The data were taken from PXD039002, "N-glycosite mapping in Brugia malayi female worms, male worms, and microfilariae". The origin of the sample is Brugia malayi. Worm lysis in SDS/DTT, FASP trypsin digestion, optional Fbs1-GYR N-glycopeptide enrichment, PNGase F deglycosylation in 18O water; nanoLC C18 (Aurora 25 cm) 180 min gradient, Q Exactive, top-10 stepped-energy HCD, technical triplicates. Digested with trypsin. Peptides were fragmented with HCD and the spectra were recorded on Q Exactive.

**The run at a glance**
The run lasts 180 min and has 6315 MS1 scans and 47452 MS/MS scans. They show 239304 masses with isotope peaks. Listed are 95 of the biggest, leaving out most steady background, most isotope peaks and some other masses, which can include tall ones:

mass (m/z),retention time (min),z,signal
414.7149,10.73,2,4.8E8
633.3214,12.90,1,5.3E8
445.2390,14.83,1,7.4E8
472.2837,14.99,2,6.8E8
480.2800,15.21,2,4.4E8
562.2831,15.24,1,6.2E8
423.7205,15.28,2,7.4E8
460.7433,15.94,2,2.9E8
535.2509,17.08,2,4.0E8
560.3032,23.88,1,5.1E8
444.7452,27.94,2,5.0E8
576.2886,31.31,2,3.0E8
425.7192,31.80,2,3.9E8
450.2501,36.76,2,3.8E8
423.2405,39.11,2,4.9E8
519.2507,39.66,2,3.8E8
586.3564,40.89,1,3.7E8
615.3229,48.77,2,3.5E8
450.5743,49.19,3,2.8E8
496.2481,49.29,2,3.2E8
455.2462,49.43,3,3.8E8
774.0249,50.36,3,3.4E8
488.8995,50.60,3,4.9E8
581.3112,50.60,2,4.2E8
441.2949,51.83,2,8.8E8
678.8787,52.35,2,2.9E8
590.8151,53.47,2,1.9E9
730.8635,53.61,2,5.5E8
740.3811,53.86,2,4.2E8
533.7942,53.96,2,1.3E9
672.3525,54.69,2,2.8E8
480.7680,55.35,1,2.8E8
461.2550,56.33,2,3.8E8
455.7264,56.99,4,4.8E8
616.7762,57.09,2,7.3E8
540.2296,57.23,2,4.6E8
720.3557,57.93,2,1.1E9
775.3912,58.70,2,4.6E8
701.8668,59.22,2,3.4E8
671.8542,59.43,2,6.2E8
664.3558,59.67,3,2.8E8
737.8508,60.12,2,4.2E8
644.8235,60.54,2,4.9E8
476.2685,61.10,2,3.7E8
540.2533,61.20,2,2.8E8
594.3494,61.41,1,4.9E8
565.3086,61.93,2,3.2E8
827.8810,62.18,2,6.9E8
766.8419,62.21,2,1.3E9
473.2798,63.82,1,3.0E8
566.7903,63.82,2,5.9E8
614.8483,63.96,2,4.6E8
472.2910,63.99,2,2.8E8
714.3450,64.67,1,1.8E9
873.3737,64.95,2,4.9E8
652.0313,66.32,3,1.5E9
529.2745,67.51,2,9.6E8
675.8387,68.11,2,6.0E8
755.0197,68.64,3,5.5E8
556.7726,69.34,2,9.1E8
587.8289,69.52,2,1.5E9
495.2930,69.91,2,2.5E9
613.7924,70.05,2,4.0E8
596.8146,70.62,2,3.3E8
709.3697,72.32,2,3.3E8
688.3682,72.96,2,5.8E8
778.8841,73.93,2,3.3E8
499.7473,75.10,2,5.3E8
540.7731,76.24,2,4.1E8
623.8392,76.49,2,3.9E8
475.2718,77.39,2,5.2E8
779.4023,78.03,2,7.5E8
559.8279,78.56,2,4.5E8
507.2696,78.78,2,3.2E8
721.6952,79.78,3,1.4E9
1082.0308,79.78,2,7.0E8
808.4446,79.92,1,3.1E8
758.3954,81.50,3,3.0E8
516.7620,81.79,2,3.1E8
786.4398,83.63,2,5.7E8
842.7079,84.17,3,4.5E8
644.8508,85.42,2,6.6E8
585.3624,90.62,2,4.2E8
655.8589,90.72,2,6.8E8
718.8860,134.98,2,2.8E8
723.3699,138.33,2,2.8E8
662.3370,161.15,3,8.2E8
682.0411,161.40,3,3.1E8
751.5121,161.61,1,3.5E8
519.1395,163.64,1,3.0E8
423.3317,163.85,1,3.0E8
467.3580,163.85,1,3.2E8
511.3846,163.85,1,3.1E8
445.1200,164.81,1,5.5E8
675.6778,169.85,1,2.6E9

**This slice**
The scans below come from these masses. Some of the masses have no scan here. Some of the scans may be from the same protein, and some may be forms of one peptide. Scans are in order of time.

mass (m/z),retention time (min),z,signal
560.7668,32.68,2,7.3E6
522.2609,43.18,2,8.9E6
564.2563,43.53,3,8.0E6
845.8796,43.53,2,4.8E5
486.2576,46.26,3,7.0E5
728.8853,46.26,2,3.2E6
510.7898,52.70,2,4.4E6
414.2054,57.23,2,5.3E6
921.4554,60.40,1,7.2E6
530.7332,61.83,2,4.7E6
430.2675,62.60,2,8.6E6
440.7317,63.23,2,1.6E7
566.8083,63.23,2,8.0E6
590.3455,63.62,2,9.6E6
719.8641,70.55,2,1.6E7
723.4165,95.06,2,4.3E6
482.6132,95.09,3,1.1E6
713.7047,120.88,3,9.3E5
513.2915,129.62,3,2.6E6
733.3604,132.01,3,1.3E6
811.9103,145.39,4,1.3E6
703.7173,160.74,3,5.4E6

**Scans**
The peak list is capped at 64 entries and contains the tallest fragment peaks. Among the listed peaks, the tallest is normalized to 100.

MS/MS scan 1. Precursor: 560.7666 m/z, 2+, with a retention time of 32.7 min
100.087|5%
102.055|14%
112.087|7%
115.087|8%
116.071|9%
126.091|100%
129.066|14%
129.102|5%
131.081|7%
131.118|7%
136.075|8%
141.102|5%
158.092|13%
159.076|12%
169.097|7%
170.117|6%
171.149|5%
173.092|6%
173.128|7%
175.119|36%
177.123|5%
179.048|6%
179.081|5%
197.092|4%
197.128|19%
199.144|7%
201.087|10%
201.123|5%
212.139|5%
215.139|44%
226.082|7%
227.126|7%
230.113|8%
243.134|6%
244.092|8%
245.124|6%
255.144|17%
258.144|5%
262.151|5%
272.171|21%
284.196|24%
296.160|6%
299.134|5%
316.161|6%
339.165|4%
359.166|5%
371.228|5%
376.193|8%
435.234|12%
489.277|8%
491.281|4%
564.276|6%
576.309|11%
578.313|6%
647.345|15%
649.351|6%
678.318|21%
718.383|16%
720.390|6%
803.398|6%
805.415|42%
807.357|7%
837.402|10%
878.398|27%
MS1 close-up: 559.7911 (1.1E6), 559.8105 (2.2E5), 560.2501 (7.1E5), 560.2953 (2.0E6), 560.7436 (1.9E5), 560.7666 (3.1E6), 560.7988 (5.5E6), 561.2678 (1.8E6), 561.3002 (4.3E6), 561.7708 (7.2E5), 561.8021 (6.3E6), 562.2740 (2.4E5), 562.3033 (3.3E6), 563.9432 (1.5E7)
Sequences that fit:
1) EIAENEYPR: 0.99
Fragment matches: [(175.119, "y1 +R"), (272.171, "y2 +P"), (435.234, "y3 +Y"), (564.276, "y4 +E"), (678.318, "y5 +N"), (807.357, "y6 +E"), (878.398, "y7 +A"), (243.134, "b2 +EI"), (158.092, "y1-17"), (255.144, "y2-17"), (296.160, "b3-18"), (102.055, "a1"), (215.139, "a2"), (112.087, "immonium R-17"), (136.075, "immonium Y")]

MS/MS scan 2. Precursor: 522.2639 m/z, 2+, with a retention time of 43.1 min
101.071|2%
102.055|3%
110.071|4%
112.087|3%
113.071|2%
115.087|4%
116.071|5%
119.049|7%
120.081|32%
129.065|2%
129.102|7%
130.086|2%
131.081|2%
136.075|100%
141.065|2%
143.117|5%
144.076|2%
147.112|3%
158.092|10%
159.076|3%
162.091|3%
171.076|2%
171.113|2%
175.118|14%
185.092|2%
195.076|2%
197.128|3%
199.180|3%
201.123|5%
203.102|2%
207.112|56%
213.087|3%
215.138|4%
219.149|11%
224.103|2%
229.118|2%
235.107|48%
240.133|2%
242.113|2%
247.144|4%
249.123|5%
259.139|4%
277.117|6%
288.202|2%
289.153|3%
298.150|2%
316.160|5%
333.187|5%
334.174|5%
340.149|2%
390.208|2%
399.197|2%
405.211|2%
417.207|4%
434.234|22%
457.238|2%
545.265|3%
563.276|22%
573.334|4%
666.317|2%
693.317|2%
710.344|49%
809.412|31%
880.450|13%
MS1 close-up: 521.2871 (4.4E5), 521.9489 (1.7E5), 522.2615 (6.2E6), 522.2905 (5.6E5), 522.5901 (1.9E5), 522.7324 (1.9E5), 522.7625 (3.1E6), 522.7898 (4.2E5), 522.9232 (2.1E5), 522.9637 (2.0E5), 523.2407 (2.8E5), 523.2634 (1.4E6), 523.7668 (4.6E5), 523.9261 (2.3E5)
Sequences that fit:
1) YAVFETGTR: 0.99
Fragment matches: [(175.118, "y1 +R"), (333.187, "y3 +GT"), (434.234, "y4 +T"), (563.276, "y5 +E"), (710.344, "y6 +F"), (809.412, "y7 +V"), (405.211, "y7(2+)"), (880.450, "y8 +A"), (235.107, "b2 +YA"), (334.174, "b3 +V"), (158.092, "y1-17"), (259.139, "y2-17"), (417.207, "y4-17"), (545.265, "y5-18"), (693.317, "b6-18"), (207.112, "a2"), (131.081, "TG-28 internal"), (141.065, "TG-18 internal"), (143.117, "AV-28 internal"), (159.076, "TG internal"), (171.113, "AV internal"), (219.149, "VF-28 internal"), (247.144, "VF internal"), (249.123, "FE-28 internal"), (277.117, "FE internal"), (102.055, "immonium E"), (112.087, "immonium R-17"), (120.081, "immonium F"), (136.075, "immonium Y")]

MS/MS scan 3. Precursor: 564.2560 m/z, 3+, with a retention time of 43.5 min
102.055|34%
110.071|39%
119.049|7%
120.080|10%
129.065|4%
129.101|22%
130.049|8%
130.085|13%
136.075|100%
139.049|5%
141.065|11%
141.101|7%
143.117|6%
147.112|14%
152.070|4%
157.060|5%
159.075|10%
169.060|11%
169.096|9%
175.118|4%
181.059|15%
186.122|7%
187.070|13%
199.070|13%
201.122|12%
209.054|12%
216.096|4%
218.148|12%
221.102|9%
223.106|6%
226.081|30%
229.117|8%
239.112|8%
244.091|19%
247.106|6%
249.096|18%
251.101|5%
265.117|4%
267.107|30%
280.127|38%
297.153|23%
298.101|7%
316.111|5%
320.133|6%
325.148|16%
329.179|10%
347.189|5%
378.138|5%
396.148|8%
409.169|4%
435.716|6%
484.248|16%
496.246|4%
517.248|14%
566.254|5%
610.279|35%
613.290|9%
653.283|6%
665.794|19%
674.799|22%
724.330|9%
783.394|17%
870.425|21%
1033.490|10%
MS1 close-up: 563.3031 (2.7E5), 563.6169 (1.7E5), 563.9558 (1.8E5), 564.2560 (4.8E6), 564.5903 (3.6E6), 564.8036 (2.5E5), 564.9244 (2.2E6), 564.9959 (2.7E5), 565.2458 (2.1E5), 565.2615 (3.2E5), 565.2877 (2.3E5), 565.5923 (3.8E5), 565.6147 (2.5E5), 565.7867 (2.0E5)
Sequences that fit:
1) ENVEGEYSGLEHEAK: 0.99
Fragment matches: [(147.112, "y1 +K"), (218.148, "y2 +A"), (347.189, "y3 +E"), (484.248, "y4 +H"), (613.290, "y5 +E"), (783.394, "y7 +GL"), (870.425, "y8 +S"), (435.716, "y8(2+)"), (1033.490, "y9 +Y"), (517.248, "y9(2+)"), (610.279, "y11(2+) +GE"), (674.799, "y12(2+) +E"), (724.330, "y13(2+) +V"), (244.091, "b2 +EN"), (129.101, "y1-18"), (130.085, "y1-17"), (201.122, "y2-17"), (329.179, "y3-18"), (665.794, "y12-18(2+)"), (226.081, "b2-18"), (325.148, "b3-18"), (102.055, "a1"), (216.096, "a2"), (159.075, "EG-28 internal"), (169.060, "EG-18 internal"), (187.070, "EG internal"), (223.106, "YS-28 internal"), (229.117, "VE internal"), (239.112, "EH-28 internal"), (249.096, "EH-18 internal"), (251.101, "YS internal"), (267.107, "EH internal"), (298.101, "EGE-18 internal"), (316.111, "EGE internal"), (378.138, "EHE-18 internal"), (396.148, "EHE internal"), (110.071, "immonium H"), (136.075, "immonium Y")]

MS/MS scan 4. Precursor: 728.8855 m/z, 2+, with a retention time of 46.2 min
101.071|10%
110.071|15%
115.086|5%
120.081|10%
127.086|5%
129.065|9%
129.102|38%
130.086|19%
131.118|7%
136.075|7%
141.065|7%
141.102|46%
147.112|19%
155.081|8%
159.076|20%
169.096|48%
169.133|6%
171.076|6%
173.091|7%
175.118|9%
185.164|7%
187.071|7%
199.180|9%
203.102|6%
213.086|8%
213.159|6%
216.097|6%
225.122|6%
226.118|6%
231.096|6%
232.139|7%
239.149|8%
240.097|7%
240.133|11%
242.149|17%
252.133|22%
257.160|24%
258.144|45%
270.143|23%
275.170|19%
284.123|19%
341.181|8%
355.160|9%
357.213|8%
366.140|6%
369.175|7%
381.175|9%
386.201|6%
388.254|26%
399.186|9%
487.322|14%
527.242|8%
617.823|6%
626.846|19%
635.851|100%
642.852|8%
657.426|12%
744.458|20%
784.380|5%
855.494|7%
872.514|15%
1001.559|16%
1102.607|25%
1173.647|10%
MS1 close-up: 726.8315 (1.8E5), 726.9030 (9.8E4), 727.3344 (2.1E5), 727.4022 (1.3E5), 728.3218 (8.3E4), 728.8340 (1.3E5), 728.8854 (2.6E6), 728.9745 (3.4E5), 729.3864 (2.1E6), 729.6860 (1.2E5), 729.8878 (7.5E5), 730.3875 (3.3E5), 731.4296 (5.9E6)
Sequences that fit:
1) DAPATEQSGLVIQK: 0.99
Fragment matches: [(147.112, "y1 +K"), (275.170, "y2 +Q"), (388.254, "y3 +I"), (487.322, "y4 +V"), (657.426, "y6 +GL"), (744.458, "y7 +S"), (872.514, "y8 +Q"), (1001.559, "y9 +E"), (1102.607, "y10 +T"), (1173.647, "y11 +A"), (635.851, "y12(2+) +P"), (187.071, "b2 +DA"), (284.123, "b3 +P"), (355.160, "b4 +A"), (129.102, "y1-18"), (130.086, "y1-17"), (257.160, "y2-18"), (258.144, "y2-17"), (855.494, "y8-17"), (626.846, "y12-18(2+)"), (159.076, "a2"), (141.102, "AP-28 internal"), (155.081, "AT-18 internal"), (169.096, "AP internal"), (173.091, "AT internal"), (185.164, "LV-28 internal"), (203.102, "TE-28 internal"), (213.086, "TE-18 internal"), (213.159, "LV internal"), (216.097, "QS internal"), (231.096, "TE internal"), (240.133, "APA internal"), (242.149, "IQ internal"), (252.133, "PAT-18 internal"), (270.143, "PAT internal"), (341.181, "APAT internal"), (357.213, "SGLV internal"), (386.201, "QSGL internal"), (399.186, "PATE internal"), (527.242, "PATEQ internal"), (101.071, "immonium Q")]

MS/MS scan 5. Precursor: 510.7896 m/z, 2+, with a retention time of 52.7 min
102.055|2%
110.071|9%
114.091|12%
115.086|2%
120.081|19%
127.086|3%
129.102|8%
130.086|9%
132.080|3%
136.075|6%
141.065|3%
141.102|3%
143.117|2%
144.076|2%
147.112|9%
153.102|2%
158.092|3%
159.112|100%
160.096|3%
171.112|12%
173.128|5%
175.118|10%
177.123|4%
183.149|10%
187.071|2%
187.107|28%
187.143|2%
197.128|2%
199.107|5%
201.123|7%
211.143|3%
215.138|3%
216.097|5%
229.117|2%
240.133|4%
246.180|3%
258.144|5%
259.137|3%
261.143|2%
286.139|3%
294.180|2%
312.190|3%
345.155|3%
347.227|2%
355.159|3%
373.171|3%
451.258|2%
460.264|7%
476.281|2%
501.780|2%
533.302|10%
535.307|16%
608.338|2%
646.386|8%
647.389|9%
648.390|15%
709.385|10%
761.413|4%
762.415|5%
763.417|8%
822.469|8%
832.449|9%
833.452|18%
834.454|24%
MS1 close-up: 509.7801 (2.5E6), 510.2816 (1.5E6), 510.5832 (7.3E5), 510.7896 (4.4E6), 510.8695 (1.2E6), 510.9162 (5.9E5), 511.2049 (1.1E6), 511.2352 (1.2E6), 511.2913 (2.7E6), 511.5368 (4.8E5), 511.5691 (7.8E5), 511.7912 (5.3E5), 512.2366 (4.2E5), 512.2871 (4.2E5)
Sequences that fit:
1) TPLTNFTVK: 0.99
Fragment matches: [(147.112, "y1 +K"), (246.180, "y2 +V"), (347.227, "y3 +T"), (608.338, "y5 +NF"), (709.385, "y6 +T"), (822.469, "y7 +L"), (460.264, "y8(2+) +P"), (199.107, "b2 +TP"), (312.190, "b3 +L"), (129.102, "y1-18"), (130.086, "y1-17"), (476.281, "y4-18"), (451.258, "y8-18(2+)"), (294.180, "b3-18"), (171.112, "a2"), (501.780, "parent-18(2+)"), (120.081, "immonium F")]

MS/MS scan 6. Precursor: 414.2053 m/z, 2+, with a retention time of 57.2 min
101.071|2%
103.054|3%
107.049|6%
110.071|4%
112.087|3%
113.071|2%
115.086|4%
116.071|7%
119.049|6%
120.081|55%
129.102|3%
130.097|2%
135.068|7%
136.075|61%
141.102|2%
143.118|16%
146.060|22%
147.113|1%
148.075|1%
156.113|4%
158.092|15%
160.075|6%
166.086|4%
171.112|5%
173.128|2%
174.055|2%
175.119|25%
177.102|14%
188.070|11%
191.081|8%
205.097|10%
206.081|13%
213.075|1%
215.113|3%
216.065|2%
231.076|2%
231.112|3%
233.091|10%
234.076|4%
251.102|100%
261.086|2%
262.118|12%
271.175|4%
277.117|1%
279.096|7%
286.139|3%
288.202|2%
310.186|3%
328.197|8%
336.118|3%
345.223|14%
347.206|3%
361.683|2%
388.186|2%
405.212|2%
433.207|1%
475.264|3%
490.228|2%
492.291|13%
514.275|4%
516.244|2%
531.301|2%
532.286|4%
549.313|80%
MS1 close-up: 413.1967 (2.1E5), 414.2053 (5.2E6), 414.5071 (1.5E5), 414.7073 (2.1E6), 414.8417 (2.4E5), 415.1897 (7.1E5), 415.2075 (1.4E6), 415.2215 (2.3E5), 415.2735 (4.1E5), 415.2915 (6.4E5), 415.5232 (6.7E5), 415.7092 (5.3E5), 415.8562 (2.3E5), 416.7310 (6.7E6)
Sequences that fit:
1) DYGFGLR: 0.98
Fragment matches: [(175.119, "y1 +R"), (288.202, "y2 +L"), (345.223, "y3 +G"), (492.291, "y4 +F"), (549.313, "y5 +G"), (279.096, "b2 +DY"), (336.118, "b3 +G"), (158.092, "y1-17"), (271.175, "y2-17"), (328.197, "y3-17"), (475.264, "y4-17"), (532.286, "y5-17"), (261.086, "b2-18"), (251.102, "a2"), (143.118, "GL-28 internal"), (171.112, "GL internal"), (177.102, "GF-28 internal"), (205.097, "GF internal"), (262.118, "GFG internal"), (112.087, "immonium R-17"), (120.081, "immonium F"), (136.075, "immonium Y")]

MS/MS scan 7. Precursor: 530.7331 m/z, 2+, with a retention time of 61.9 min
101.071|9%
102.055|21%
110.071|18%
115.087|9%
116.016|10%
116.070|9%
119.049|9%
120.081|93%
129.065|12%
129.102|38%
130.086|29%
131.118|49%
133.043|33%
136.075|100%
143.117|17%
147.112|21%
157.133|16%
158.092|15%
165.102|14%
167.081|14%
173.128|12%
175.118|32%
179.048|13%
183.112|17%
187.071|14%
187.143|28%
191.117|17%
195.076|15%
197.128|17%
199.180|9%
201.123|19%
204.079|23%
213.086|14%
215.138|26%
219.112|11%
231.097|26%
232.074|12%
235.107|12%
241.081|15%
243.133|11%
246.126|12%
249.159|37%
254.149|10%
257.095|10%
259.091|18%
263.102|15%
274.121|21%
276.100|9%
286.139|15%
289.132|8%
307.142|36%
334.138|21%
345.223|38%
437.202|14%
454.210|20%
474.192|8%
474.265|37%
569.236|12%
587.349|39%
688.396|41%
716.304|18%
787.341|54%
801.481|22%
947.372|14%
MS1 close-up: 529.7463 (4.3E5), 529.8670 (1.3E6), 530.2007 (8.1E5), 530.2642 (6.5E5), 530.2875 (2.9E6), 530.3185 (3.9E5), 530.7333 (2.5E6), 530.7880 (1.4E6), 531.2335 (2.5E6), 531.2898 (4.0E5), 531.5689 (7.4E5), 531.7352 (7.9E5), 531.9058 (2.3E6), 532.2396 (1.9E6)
Sequences that fit:
1) LC(+57.02)AFDFC(+57.02)K: 0.99
Fragment matches: [(147.112, "y1 +K"), (307.142, "y2 +C(+57.02)"), (454.210, "y3 +F"), (569.236, "y4 +D"), (716.304, "y5 +F"), (787.341, "y6 +A"), (947.372, "y7 +C(+57.02)"), (474.192, "y7(2+)"), (274.121, "b2 +LC(+57.02)"), (129.102, "y1-18"), (130.086, "y1-17"), (289.132, "y2-18"), (246.126, "a2"), (334.138, "AFD internal"), (120.081, "immonium F"), (133.043, "immonium C(cam)")]
Likely co-fragmented peptide: EELTLEGIR, charge 2, m/z 530.29; its peaks: y1 175.118, b2 259.091, y3 345.223, y4 474.265, y5 587.349, y6 688.396, y7 801.481

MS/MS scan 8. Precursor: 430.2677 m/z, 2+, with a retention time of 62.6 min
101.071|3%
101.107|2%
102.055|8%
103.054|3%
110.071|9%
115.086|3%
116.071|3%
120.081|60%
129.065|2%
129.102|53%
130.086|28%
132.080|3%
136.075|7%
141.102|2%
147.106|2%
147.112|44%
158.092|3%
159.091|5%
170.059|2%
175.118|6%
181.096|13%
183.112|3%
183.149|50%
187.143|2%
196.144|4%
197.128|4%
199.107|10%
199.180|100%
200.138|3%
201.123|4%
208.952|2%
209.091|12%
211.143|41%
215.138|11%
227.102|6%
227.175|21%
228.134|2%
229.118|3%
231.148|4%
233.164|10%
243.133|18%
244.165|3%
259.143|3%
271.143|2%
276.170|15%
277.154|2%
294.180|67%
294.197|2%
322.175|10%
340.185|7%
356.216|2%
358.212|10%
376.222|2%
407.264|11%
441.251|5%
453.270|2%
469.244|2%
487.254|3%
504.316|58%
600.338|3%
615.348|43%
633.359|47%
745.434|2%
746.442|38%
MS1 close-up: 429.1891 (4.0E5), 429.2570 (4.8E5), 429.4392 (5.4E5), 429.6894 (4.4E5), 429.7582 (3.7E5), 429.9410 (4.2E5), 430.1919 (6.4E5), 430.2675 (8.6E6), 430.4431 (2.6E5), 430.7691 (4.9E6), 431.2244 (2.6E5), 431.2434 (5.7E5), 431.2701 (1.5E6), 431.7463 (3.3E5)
Sequences that fit:
1) IIEPLFK: 0.99
Fragment matches: [(147.112, "y1 +K"), (294.180, "y2 +F"), (407.264, "y3 +L"), (504.316, "y4 +P"), (633.359, "y5 +E"), (746.442, "y6 +I"), (227.175, "b2 +II"), (356.216, "b3 +E"), (453.270, "b4 +P"), (129.102, "y1-18"), (130.086, "y1-17"), (276.170, "y2-18"), (277.154, "y2-17"), (615.348, "y5-18"), (199.180, "a2"), (183.149, "PL-28 internal"), (199.107, "EP-28 internal"), (209.091, "EP-18 internal"), (211.143, "PL internal"), (215.138, "IE-28 internal"), (227.102, "EP internal"), (243.133, "IE internal"), (322.175, "IEP-18 internal"), (340.185, "IEP internal"), (358.212, "PLF internal"), (487.254, "EPLF internal"), (101.107, "immonium K"), (102.055, "immonium E"), (120.081, "immonium F")]

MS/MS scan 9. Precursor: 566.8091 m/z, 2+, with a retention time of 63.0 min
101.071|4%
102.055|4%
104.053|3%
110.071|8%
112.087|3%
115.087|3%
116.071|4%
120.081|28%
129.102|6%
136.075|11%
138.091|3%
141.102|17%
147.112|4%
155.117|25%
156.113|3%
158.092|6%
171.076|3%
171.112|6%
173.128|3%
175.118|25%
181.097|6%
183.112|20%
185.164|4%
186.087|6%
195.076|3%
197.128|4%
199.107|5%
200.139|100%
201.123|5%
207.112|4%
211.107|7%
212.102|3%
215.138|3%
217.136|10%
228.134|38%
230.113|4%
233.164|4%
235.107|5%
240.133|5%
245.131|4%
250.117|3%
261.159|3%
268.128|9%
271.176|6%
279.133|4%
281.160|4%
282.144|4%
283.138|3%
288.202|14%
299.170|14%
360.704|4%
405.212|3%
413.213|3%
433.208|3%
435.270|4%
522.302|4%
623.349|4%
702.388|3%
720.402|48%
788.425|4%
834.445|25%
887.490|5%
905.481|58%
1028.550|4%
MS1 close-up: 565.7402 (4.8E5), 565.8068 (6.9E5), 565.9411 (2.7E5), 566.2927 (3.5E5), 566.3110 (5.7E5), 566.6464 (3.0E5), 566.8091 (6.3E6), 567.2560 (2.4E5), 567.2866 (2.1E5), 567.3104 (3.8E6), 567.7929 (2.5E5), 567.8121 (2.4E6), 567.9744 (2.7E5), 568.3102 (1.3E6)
Sequences that fit:
1) NIANPTSFIR: 0.99
Fragment matches: [(175.118, "y1 +R"), (288.202, "y2 +I"), (435.270, "y3 +F"), (522.302, "y4 +S"), (623.349, "y5 +T"), (720.402, "y6 +P"), (360.704, "y6(2+)"), (834.445, "y7 +N"), (905.481, "y8 +A"), (228.134, "b2 +NI"), (299.170, "b3 +A"), (413.213, "b4 +N"), (158.092, "y1-17"), (702.388, "y6-18"), (211.107, "b2-17"), (281.160, "b3-18"), (282.144, "b3-17"), (200.139, "a2"), (271.176, "a3"), (171.112, "PT-28 internal"), (181.097, "PT-18 internal"), (186.087, "AN internal"), (199.107, "PT internal"), (207.112, "SF-28 internal"), (212.102, "NP internal"), (233.164, "FI-28 internal"), (235.107, "SF internal"), (261.159, "FI internal"), (283.138, "ANP internal"), (433.208, "PTSF internal"), (112.087, "immonium R-17"), (120.081, "immonium F")]

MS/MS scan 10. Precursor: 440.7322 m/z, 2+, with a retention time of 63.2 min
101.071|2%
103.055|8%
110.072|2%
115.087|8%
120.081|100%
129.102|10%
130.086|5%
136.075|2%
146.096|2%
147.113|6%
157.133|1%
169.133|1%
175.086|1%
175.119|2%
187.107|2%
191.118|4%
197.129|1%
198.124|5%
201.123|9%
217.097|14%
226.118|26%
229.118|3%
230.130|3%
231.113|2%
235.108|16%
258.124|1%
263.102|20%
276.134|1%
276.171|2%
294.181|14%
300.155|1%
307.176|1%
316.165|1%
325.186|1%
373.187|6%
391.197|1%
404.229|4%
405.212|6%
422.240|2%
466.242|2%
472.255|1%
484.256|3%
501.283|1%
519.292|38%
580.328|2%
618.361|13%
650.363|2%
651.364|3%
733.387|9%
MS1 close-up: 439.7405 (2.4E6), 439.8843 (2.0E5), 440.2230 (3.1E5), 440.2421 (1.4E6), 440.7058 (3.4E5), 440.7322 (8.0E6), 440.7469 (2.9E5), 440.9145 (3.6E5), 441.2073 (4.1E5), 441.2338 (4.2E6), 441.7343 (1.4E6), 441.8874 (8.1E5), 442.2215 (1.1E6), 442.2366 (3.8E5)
Sequences that fit:
1) FDVPQFK: 0.99
Fragment matches: [(147.113, "y1 +K"), (294.181, "y2 +F"), (422.240, "y3 +Q"), (519.292, "y4 +P"), (618.361, "y5 +V"), (733.387, "y6 +D"), (263.102, "b2 +FD"), (129.102, "y1-18"), (130.086, "y1-17"), (276.171, "y2-18"), (404.229, "y3-18"), (405.212, "y3-17"), (501.283, "y4-18"), (235.108, "a2"), (169.133, "VP-28 internal"), (197.129, "VP internal"), (198.124, "PQ-28 internal"), (226.118, "PQ internal"), (276.134, "QF internal"), (325.186, "VPQ internal"), (373.187, "PQF internal"), (472.255, "VPQF internal"), (101.071, "immonium Q"), (120.081, "immonium F")]

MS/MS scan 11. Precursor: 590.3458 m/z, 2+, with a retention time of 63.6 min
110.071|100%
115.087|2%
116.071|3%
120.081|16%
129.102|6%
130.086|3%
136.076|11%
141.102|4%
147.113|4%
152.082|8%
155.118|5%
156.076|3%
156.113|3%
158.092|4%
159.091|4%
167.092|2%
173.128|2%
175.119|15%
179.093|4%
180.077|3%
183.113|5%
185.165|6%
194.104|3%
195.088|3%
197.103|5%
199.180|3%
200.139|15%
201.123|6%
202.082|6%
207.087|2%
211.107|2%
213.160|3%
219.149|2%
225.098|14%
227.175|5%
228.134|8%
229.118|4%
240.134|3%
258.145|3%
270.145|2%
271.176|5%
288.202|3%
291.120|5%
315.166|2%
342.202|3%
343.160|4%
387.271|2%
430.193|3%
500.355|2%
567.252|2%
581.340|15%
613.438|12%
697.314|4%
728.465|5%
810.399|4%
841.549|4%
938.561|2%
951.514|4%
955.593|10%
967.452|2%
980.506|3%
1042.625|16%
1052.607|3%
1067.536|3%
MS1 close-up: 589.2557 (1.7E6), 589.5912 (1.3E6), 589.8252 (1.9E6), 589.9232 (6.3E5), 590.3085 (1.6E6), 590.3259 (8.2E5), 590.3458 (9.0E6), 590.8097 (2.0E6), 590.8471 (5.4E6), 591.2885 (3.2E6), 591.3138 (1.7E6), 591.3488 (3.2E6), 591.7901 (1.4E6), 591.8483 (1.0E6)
Sequences that fit:
1) HSNLDILVIR: 0.99
Fragment matches: [(175.119, "y1 +R"), (288.202, "y2 +I"), (387.271, "y3 +V"), (500.355, "y4 +L"), (613.438, "y5 +I"), (728.465, "y6 +D"), (841.549, "y7 +L"), (955.593, "y8 +N"), (1042.625, "y9 +S"), (225.098, "b2 +HS"), (567.252, "b5 +NLD"), (158.092, "y1-17"), (271.176, "y2-17"), (938.561, "y8-17"), (207.087, "b2-18"), (197.103, "a2"), (581.340, "parent-18(2+)"), (185.165, "LV-28 internal"), (199.180, "IL-28 internal"), (200.139, "NL-28 internal"), (201.123, "LD-28 internal"), (202.082, "SN internal"), (213.160, "LV internal"), (227.175, "IL internal"), (228.134, "NL internal"), (229.118, "LD internal"), (315.166, "SNL internal"), (342.202, "LDI internal"), (343.160, "NLD internal"), (430.193, "SNLD internal"), (110.071, "immonium H")]

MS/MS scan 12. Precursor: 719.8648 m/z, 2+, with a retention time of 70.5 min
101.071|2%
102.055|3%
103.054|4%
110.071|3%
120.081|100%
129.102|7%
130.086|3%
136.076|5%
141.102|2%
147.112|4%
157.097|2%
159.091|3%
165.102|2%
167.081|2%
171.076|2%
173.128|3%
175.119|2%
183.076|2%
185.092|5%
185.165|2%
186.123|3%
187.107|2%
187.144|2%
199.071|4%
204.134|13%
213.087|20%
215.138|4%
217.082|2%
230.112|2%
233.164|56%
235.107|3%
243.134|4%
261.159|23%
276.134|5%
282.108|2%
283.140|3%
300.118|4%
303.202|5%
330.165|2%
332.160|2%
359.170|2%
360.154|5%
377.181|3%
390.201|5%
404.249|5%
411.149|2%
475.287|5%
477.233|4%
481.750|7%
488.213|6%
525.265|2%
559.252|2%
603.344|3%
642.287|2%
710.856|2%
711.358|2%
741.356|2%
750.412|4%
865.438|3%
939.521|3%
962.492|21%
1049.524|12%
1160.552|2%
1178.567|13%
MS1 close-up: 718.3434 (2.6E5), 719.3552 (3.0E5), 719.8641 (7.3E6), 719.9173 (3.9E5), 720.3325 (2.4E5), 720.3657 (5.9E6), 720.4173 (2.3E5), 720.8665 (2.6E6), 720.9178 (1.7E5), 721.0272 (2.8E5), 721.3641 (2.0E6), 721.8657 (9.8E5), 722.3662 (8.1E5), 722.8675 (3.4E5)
Sequences that fit:
1) FLESPDFQATVGK: 0.99
Fragment matches: [(147.112, "y1 +K"), (204.134, "y2 +G"), (303.202, "y3 +V"), (404.249, "y4 +T"), (475.287, "y5 +A"), (603.344, "y6 +Q"), (750.412, "y7 +F"), (865.438, "y8 +D"), (962.492, "y9 +P"), (481.750, "y9(2+)"), (1049.524, "y10 +S"), (525.265, "y10(2+)"), (1178.567, "y11 +E"), (261.159, "b2 +FL"), (390.201, "b3 +E"), (477.233, "b4 +S"), (129.102, "y1-18"), (130.086, "y1-17"), (186.123, "y2-18"), (187.107, "y2-17"), (1160.552, "y11-18"), (233.164, "a2"), (710.856, "parent-18(2+)"), (157.097, "VG internal"), (167.081, "SP-18 internal"), (185.092, "SP internal"), (199.071, "ES-18 internal"), (213.087, "PD internal"), (215.138, "LE-28 internal"), (217.082, "ES internal"), (243.134, "LE internal"), (276.134, "FQ internal"), (282.108, "SPD-18 internal"), (300.118, "SPD internal"), (330.165, "LES internal"), (360.154, "PDF internal"), (488.213, "PDFQ internal"), (559.252, "PDFQA internal"), (101.071, "immonium Q"), (102.055, "immonium E"), (120.081, "immonium F"), (711.358, "parent-18(2+)+i")]

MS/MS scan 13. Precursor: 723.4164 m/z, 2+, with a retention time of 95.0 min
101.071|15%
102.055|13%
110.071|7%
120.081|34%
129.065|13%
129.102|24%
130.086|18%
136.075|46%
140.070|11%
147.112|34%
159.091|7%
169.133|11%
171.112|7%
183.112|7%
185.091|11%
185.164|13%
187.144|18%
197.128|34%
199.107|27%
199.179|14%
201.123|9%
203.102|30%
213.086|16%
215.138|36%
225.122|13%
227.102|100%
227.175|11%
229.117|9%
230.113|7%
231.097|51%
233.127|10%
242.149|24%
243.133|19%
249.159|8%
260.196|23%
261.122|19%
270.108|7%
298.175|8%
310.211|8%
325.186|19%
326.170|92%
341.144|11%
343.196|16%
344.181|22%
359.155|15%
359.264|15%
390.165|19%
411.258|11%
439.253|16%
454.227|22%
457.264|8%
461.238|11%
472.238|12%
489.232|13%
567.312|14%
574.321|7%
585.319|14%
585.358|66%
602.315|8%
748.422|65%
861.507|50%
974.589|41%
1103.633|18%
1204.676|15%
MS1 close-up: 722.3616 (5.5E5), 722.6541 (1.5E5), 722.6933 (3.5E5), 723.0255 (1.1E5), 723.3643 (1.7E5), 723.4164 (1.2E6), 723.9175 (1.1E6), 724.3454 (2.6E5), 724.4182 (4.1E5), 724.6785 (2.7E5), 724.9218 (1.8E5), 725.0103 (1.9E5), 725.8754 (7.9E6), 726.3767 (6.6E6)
Sequences that fit:
1) GAITELIYPEVIK: 0.99
Fragment matches: [(147.112, "y1 +K"), (260.196, "y2 +I"), (359.264, "y3 +V"), (585.358, "y5 +PE"), (748.422, "y6 +Y"), (861.507, "y7 +I"), (974.589, "y8 +L"), (1103.633, "y9 +E"), (1204.676, "y10 +T"), (129.065, "b2 +GA"), (242.149, "b3 +I"), (343.196, "b4 +T"), (472.238, "b5 +E"), (585.319, "b6 +L"), (129.102, "y1-18"), (130.086, "y1-17"), (325.186, "b4-18"), (454.227, "b5-18"), (567.312, "b6-18"), (101.071, "a2"), (326.170, "PEV internal"), (344.181, "ITE internal"), (390.165, "YPE internal"), (439.253, "PEVI internal"), (457.264, "ITEL internal"), (489.232, "YPEV internal"), (102.055, "immonium E"), (136.075, "immonium Y")]

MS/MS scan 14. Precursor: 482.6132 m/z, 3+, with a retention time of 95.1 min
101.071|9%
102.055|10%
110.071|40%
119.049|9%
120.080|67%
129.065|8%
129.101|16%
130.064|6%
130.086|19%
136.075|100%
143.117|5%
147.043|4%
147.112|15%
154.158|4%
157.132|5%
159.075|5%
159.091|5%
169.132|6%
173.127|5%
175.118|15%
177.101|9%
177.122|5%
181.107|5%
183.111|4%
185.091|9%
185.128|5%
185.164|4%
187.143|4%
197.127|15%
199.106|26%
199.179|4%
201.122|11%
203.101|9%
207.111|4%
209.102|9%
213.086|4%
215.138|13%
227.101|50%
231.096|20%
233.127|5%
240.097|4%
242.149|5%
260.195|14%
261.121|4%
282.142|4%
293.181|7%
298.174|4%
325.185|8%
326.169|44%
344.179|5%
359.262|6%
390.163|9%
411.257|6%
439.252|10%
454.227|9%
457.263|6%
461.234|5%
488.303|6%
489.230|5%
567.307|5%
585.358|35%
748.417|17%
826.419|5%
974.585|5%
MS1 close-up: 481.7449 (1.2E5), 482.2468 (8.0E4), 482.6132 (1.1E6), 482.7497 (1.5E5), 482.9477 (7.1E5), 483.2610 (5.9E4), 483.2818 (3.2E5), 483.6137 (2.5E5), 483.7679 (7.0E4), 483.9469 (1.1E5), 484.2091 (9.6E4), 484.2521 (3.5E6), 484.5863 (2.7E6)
The same neutral mass as scan 13, in a different charge state and at about the same time. Recurring here: that scan's b2, b3, y1, y2, y3, y5, y6 and y8.
Sequences that fit:
1) GAITELIYPEVIK: 0.99
Fragment matches: [(147.112, "y1 +K"), (260.195, "y2 +I"), (359.262, "y3 +V"), (488.303, "y4 +E"), (585.358, "y5 +P"), (293.181, "y5(2+)"), (748.417, "y6 +Y"), (974.585, "y8 +LI"), (129.065, "b2 +GA"), (242.149, "b3 +I"), (129.101, "y1-18"), (130.086, "y1-17"), (325.185, "b4-18"), (454.227, "b5-18"), (567.307, "b6-18"), (101.071, "a2"), (326.169, "PEV internal"), (344.179, "ITE internal"), (390.163, "YPE internal"), (439.252, "PEVI internal"), (457.263, "ITEL internal"), (489.230, "YPEV internal"), (102.055, "immonium E"), (136.075, "immonium Y")]

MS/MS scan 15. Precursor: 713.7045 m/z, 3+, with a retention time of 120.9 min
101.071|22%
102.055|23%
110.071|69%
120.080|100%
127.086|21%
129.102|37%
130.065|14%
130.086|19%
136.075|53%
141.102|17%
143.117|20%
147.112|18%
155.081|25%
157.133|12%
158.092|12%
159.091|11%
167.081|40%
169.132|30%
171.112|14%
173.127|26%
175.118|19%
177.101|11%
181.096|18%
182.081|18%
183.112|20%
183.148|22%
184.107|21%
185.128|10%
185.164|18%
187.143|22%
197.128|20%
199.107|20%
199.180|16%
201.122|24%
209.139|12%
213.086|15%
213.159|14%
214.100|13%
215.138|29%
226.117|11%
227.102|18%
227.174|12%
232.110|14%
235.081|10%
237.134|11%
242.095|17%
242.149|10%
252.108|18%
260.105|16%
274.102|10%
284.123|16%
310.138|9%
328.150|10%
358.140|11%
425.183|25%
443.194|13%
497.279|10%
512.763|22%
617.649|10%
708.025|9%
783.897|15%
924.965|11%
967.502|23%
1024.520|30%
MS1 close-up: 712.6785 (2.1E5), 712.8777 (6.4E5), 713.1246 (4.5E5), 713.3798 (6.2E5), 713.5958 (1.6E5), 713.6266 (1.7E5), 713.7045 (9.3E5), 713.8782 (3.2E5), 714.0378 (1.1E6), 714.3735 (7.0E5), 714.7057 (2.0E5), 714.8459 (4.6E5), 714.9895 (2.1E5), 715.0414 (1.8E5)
Sequences that fit:
1) QMVTLLTGDGVGPEMINHVK: 0.90
Fragment matches: [(147.112, "y1 +K"), (497.279, "y4 +NHV"), (967.502, "y8"), (1024.520, "y9 +G"), (512.763, "y9(2+)"), (783.897, "y15(2+)"), (260.105, "b2 +QM"), (129.102, "y1-18"), (130.086, "y1-17"), (242.095, "b2-18"), (443.194, "b4-17"), (101.071, "a1"), (232.110, "a2"), (708.025, "parent-17(3+)"), (274.102, "TGD internal"), (284.123, "GPE internal"), (358.140, "PEM internal"), (102.055, "immonium E"), (110.071, "immonium H")]

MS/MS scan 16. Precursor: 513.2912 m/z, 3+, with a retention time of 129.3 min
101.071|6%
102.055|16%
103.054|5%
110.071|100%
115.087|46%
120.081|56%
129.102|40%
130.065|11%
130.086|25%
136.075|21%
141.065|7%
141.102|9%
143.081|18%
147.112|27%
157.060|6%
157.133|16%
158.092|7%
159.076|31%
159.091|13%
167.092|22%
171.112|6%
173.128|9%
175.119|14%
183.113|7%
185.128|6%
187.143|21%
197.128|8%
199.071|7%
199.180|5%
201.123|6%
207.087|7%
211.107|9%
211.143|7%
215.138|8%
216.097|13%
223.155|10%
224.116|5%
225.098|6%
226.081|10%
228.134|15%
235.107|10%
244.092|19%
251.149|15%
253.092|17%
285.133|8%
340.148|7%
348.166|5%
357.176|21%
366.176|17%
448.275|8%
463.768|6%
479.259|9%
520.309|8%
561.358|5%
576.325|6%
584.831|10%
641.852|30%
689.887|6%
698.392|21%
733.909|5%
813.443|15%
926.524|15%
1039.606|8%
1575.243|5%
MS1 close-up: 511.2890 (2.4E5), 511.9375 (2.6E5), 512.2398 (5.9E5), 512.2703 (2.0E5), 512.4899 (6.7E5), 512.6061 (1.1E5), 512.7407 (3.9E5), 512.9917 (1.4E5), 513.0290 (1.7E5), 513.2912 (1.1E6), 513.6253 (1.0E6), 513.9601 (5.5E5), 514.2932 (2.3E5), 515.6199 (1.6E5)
Sequences that fit:
1) AALNELIDHITTVK: 0.99
Fragment matches: [(147.112, "y1 +K"), (448.275, "y4 +TTV"), (561.358, "y5 +I"), (813.443, "y7 +DH"), (926.524, "y8 +I"), (463.768, "y8(2+)"), (1039.606, "y9 +L"), (520.309, "y9(2+)"), (584.831, "y10(2+) +E"), (641.852, "y11(2+) +N"), (698.392, "y12(2+) +L"), (733.909, "y13(2+) +A"), (143.081, "b2 +AA"), (129.102, "y1-18"), (130.086, "y1-17"), (115.087, "a2"), (357.176, "LNE internal"), (366.176, "IDH internal"), (479.259, "LIDH internal"), (102.055, "immonium E"), (110.071, "immonium H")]

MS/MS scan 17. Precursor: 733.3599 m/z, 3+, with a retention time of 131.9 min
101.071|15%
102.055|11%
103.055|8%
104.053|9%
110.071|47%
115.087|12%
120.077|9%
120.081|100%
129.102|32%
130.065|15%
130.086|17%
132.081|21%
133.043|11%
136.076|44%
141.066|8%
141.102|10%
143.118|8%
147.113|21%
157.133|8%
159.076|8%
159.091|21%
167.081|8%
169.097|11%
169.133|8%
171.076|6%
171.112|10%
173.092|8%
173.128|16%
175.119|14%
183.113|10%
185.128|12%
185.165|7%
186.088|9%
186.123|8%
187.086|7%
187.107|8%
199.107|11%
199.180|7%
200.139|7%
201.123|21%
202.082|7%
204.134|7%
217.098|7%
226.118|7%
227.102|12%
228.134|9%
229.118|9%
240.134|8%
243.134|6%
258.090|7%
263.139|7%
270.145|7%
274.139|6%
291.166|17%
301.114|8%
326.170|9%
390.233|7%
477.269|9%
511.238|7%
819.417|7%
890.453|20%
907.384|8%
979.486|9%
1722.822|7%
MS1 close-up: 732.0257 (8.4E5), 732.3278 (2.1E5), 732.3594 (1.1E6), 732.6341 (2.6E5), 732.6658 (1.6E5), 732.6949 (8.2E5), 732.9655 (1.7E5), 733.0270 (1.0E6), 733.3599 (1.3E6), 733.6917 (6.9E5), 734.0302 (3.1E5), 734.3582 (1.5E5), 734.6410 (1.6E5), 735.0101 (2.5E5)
Sequences that fit:
1) FNSGDLDSALSSLADNLSVSGK as its M+1 isotope: 0.90
Fragment matches: [(147.113, "y1 +K"), (204.134, "y2 +G"), (291.166, "y3 +S"), (390.233, "y4 +V"), (477.269, "y5 +S"), (819.417, "y8 +DNL"), (890.453, "y9 +A"), (907.384, "b9"), (129.102, "y1-18"), (130.086, "y1-17"), (186.123, "y2-18"), (187.107, "y2-17"), (274.139, "y3-17"), (301.114, "ADN internal"), (120.081, "immonium F")]

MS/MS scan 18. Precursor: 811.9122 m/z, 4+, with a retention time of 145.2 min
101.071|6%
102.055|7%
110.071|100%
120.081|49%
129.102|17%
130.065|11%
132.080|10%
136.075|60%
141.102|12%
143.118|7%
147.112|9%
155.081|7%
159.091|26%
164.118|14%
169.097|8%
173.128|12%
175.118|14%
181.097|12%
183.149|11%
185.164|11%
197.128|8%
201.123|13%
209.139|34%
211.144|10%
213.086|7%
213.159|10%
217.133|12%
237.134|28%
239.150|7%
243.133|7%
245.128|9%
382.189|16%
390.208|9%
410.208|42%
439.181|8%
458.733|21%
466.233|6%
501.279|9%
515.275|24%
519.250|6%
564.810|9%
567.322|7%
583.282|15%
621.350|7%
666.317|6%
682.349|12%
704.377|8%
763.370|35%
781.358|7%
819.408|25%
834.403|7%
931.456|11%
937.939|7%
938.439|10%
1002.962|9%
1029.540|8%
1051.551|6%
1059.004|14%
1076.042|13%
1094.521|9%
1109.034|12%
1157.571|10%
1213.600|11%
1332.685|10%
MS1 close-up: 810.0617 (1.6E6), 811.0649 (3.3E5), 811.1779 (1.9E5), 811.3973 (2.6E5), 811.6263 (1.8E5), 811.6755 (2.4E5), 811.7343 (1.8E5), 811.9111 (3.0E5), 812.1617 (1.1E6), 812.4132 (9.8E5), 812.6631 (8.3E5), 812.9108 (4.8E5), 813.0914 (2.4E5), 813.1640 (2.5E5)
Sequences that fit:
1) HVVRPDDPIVLEWRPPEDYPAPFETNR: 0.99
Fragment matches: [(175.118, "y1 +R"), (390.208, "y3 +TN"), (519.250, "y4 +E"), (666.317, "y5 +F"), (763.370, "y6 +P"), (382.189, "y6(2+)"), (834.403, "y7 +A"), (931.456, "y8 +P"), (466.233, "y8(2+)"), (1094.521, "y9 +Y"), (937.939, "y15(2+)"), (1059.004, "y17(2+) +LE"), (1213.600, "y20(2+) +PIV"), (237.134, "b2 +HV"), (704.377, "b6"), (819.408, "b7 +D"), (410.208, "b7(2+)"), (458.733, "b8(2+) +P"), (1029.540, "b9 +I"), (515.275, "b9(2+)"), (564.810, "b10(2+) +V"), (621.350, "b11(2+) +L"), (1076.042, "b18(2+)"), (1157.571, "b19(2+) +Y"), (209.139, "a2"), (141.102, "PA-28 internal"), (169.097, "PA internal"), (183.149, "PI-28 internal"), (185.164, "IV-28 internal"), (211.144, "PI internal"), (213.086, "PD internal"), (213.159, "IV internal"), (217.133, "PF-28 internal"), (243.133, "LE internal"), (245.128, "PF internal"), (439.181, "PPED internal"), (102.055, "immonium E"), (110.071, "immonium H"), (120.081, "immonium F"), (136.075, "immonium Y"), (159.091, "immonium W"), (938.439, "y15(2+)+i")]

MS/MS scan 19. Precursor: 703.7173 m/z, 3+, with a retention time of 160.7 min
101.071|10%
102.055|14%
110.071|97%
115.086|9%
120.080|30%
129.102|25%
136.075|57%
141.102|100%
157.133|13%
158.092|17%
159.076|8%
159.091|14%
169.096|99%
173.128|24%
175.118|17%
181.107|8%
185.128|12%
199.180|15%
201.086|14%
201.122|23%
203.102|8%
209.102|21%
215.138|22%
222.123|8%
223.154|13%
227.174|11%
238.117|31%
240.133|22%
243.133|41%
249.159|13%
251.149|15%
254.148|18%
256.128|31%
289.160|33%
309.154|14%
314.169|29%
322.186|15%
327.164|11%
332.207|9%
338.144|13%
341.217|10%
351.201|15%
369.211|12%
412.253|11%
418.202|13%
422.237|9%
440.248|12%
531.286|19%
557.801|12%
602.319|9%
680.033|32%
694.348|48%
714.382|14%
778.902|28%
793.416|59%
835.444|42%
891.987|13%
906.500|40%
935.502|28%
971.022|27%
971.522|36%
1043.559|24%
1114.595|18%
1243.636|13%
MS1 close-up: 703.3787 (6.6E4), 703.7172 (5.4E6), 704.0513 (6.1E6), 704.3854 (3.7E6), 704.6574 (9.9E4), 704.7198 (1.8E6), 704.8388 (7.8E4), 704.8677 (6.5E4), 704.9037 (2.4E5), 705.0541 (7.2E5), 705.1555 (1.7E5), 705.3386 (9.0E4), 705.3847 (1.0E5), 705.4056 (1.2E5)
Sequences that fit:
1) APASLLEALEAHLVYLEGGR: 0.99
Fragment matches: [(175.118, "y1 +R"), (289.160, "y3 +GG"), (418.202, "y4 +E"), (531.286, "y5 +L"), (694.348, "y6 +Y"), (793.416, "y7 +V"), (906.500, "y8 +L"), (1043.559, "y9 +H"), (1114.595, "y10 +A"), (557.801, "y10(2+)"), (1243.636, "y11 +E"), (714.382, "y13(2+) +AL"), (778.902, "y14(2+) +E"), (835.444, "y15(2+) +L"), (891.987, "y16(2+) +L"), (935.502, "y17(2+) +S"), (971.022, "y18(2+) +A"), (680.033, "y19(3+) +P"), (169.096, "b2 +AP"), (240.133, "b3 +A"), (327.164, "b4 +S"), (440.248, "b5 +L"), (602.319, "b12(2+)"), (158.092, "y1-17"), (222.123, "b3-18"), (309.154, "b4-18"), (422.237, "b5-18"), (141.102, "a2"), (412.253, "a5"), (157.133, "AL-28 internal"), (159.076, "AS internal"), (173.128, "SL-28 internal"), (181.107, "AH-28 internal"), (185.128, "AL internal"), (199.180, "LL-28 internal"), (201.086, "EA internal"), (201.122, "SL internal"), (209.102, "AH internal"), (215.138, "LE-28 internal"), (223.154, "HL-28 internal"), (227.174, "LL internal"), (238.117, "PAS-18 internal"), (243.133, "LE internal"), (251.149, "HL internal"), (256.128, "PAS internal"), (314.169, "LEA internal"), (322.186, "AHL internal"), (338.144, "EAH internal"), (369.211, "PASL internal"), (102.055, "immonium E"), (110.071, "immonium H"), (136.075, "immonium Y"), (971.522, "y18(2+)+i")]

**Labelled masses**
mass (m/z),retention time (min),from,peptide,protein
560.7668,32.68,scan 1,EIAENEYPR,"Isocitrate dehydrogenase [NAD] subunit, mitochondrial (A0A4E9EW33)"
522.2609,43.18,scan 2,YAVFETGTR,"Isocitrate dehydrogenase [NAD] subunit, mitochondrial (A0A4E9EW33)"
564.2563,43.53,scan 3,ENVEGEYSGLEHEAK,"Isocitrate dehydrogenase [NAD] subunit, mitochondrial (A0A4E9EW33)"
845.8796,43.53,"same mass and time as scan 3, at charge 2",ENVEGEYSGLEHEAK,"Isocitrate dehydrogenase [NAD] subunit, mitochondrial (A0A4E9EW33)"
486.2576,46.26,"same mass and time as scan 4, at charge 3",DAPATEQSGLVIQK,Bma-pptr-1
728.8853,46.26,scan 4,DAPATEQSGLVIQK,Bma-pptr-1
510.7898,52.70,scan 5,TPLTNFTVK,Bma-pptr-1
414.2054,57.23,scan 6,DYGFGLR,Uncharacterized protein (A0A4E9EZ23)
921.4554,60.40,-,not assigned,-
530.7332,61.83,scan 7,LC(+57.02)AFDFC(+57.02)K,Bma-unc-11
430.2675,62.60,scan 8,IIEPLFK,Bma-pptr-1
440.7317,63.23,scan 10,FDVPQFK,"Isocitrate dehydrogenase [NAD] subunit, mitochondrial (A0A4E9EW33)"
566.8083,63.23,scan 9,NIANPTSFIR,"Isocitrate dehydrogenase [NAD] subunit, mitochondrial (A0A4E9EW33)"
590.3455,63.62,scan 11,HSNLDILVIR,"Isocitrate dehydrogenase [NAD] subunit, mitochondrial (A0A4E9EW33)"
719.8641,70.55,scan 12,FLESPDFQATVGK,Bma-pptr-1
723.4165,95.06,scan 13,GAITELIYPEVIK,Bma-pptr-1
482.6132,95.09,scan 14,GAITELIYPEVIK,Bma-pptr-1
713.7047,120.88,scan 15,QMVTLLTGDGVGPEMINHVK,"Isocitrate dehydrogenase [NAD] subunit, mitochondrial (A0A4E9EW33)"
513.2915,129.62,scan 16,AALNELIDHITTVK,Bma-pptr-1
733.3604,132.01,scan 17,FNSGDLDSALSSLADNLSVSGK as its M+1 isotope,Bma-unc-11
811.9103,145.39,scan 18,HVVRPDDPIVLEWRPPEDYPAPFETNR,Uncharacterized protein (A0A4E9EZ23)
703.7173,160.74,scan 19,APASLLEALEAHLVYLEGGR,Bma-unc-11

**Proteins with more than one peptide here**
- Scans 1, 2, 3, 9, 10, 11 and 15: 7 peptides of Isocitrate dehydrogenase [NAD] subunit, mitochondrial (Bm7104, A0A4E9EW33). These scans cover residues 60-79, 129-135, 164-188, 244-252, 310-318 and 328-337 of its 474 residues.
- Scans 4, 5, 8, 12, 13, 14 and 16: 6 peptides of Serine/threonine protein phosphatase 2A regulatory subunit (Bma-pptr-1, A0A7I4KMN3). These scans cover residues 77-90, 115-141, 185-197, 364-370 and 495-503 of its 541 residues.
- Scans 6 and 18: 2 peptides of Uncharacterized protein (Bm5025, A0A4E9EZ23). These scans cover residues 64-90 and 101-107 of its 111 residues.
- Scans 7, 17 and 19: 3 peptides of ANTH domain containing protein (Bma-unc-11, A0A4E9FFF1). These scans cover residues 178-185, 309-328 and 765-786 of its 892 residues.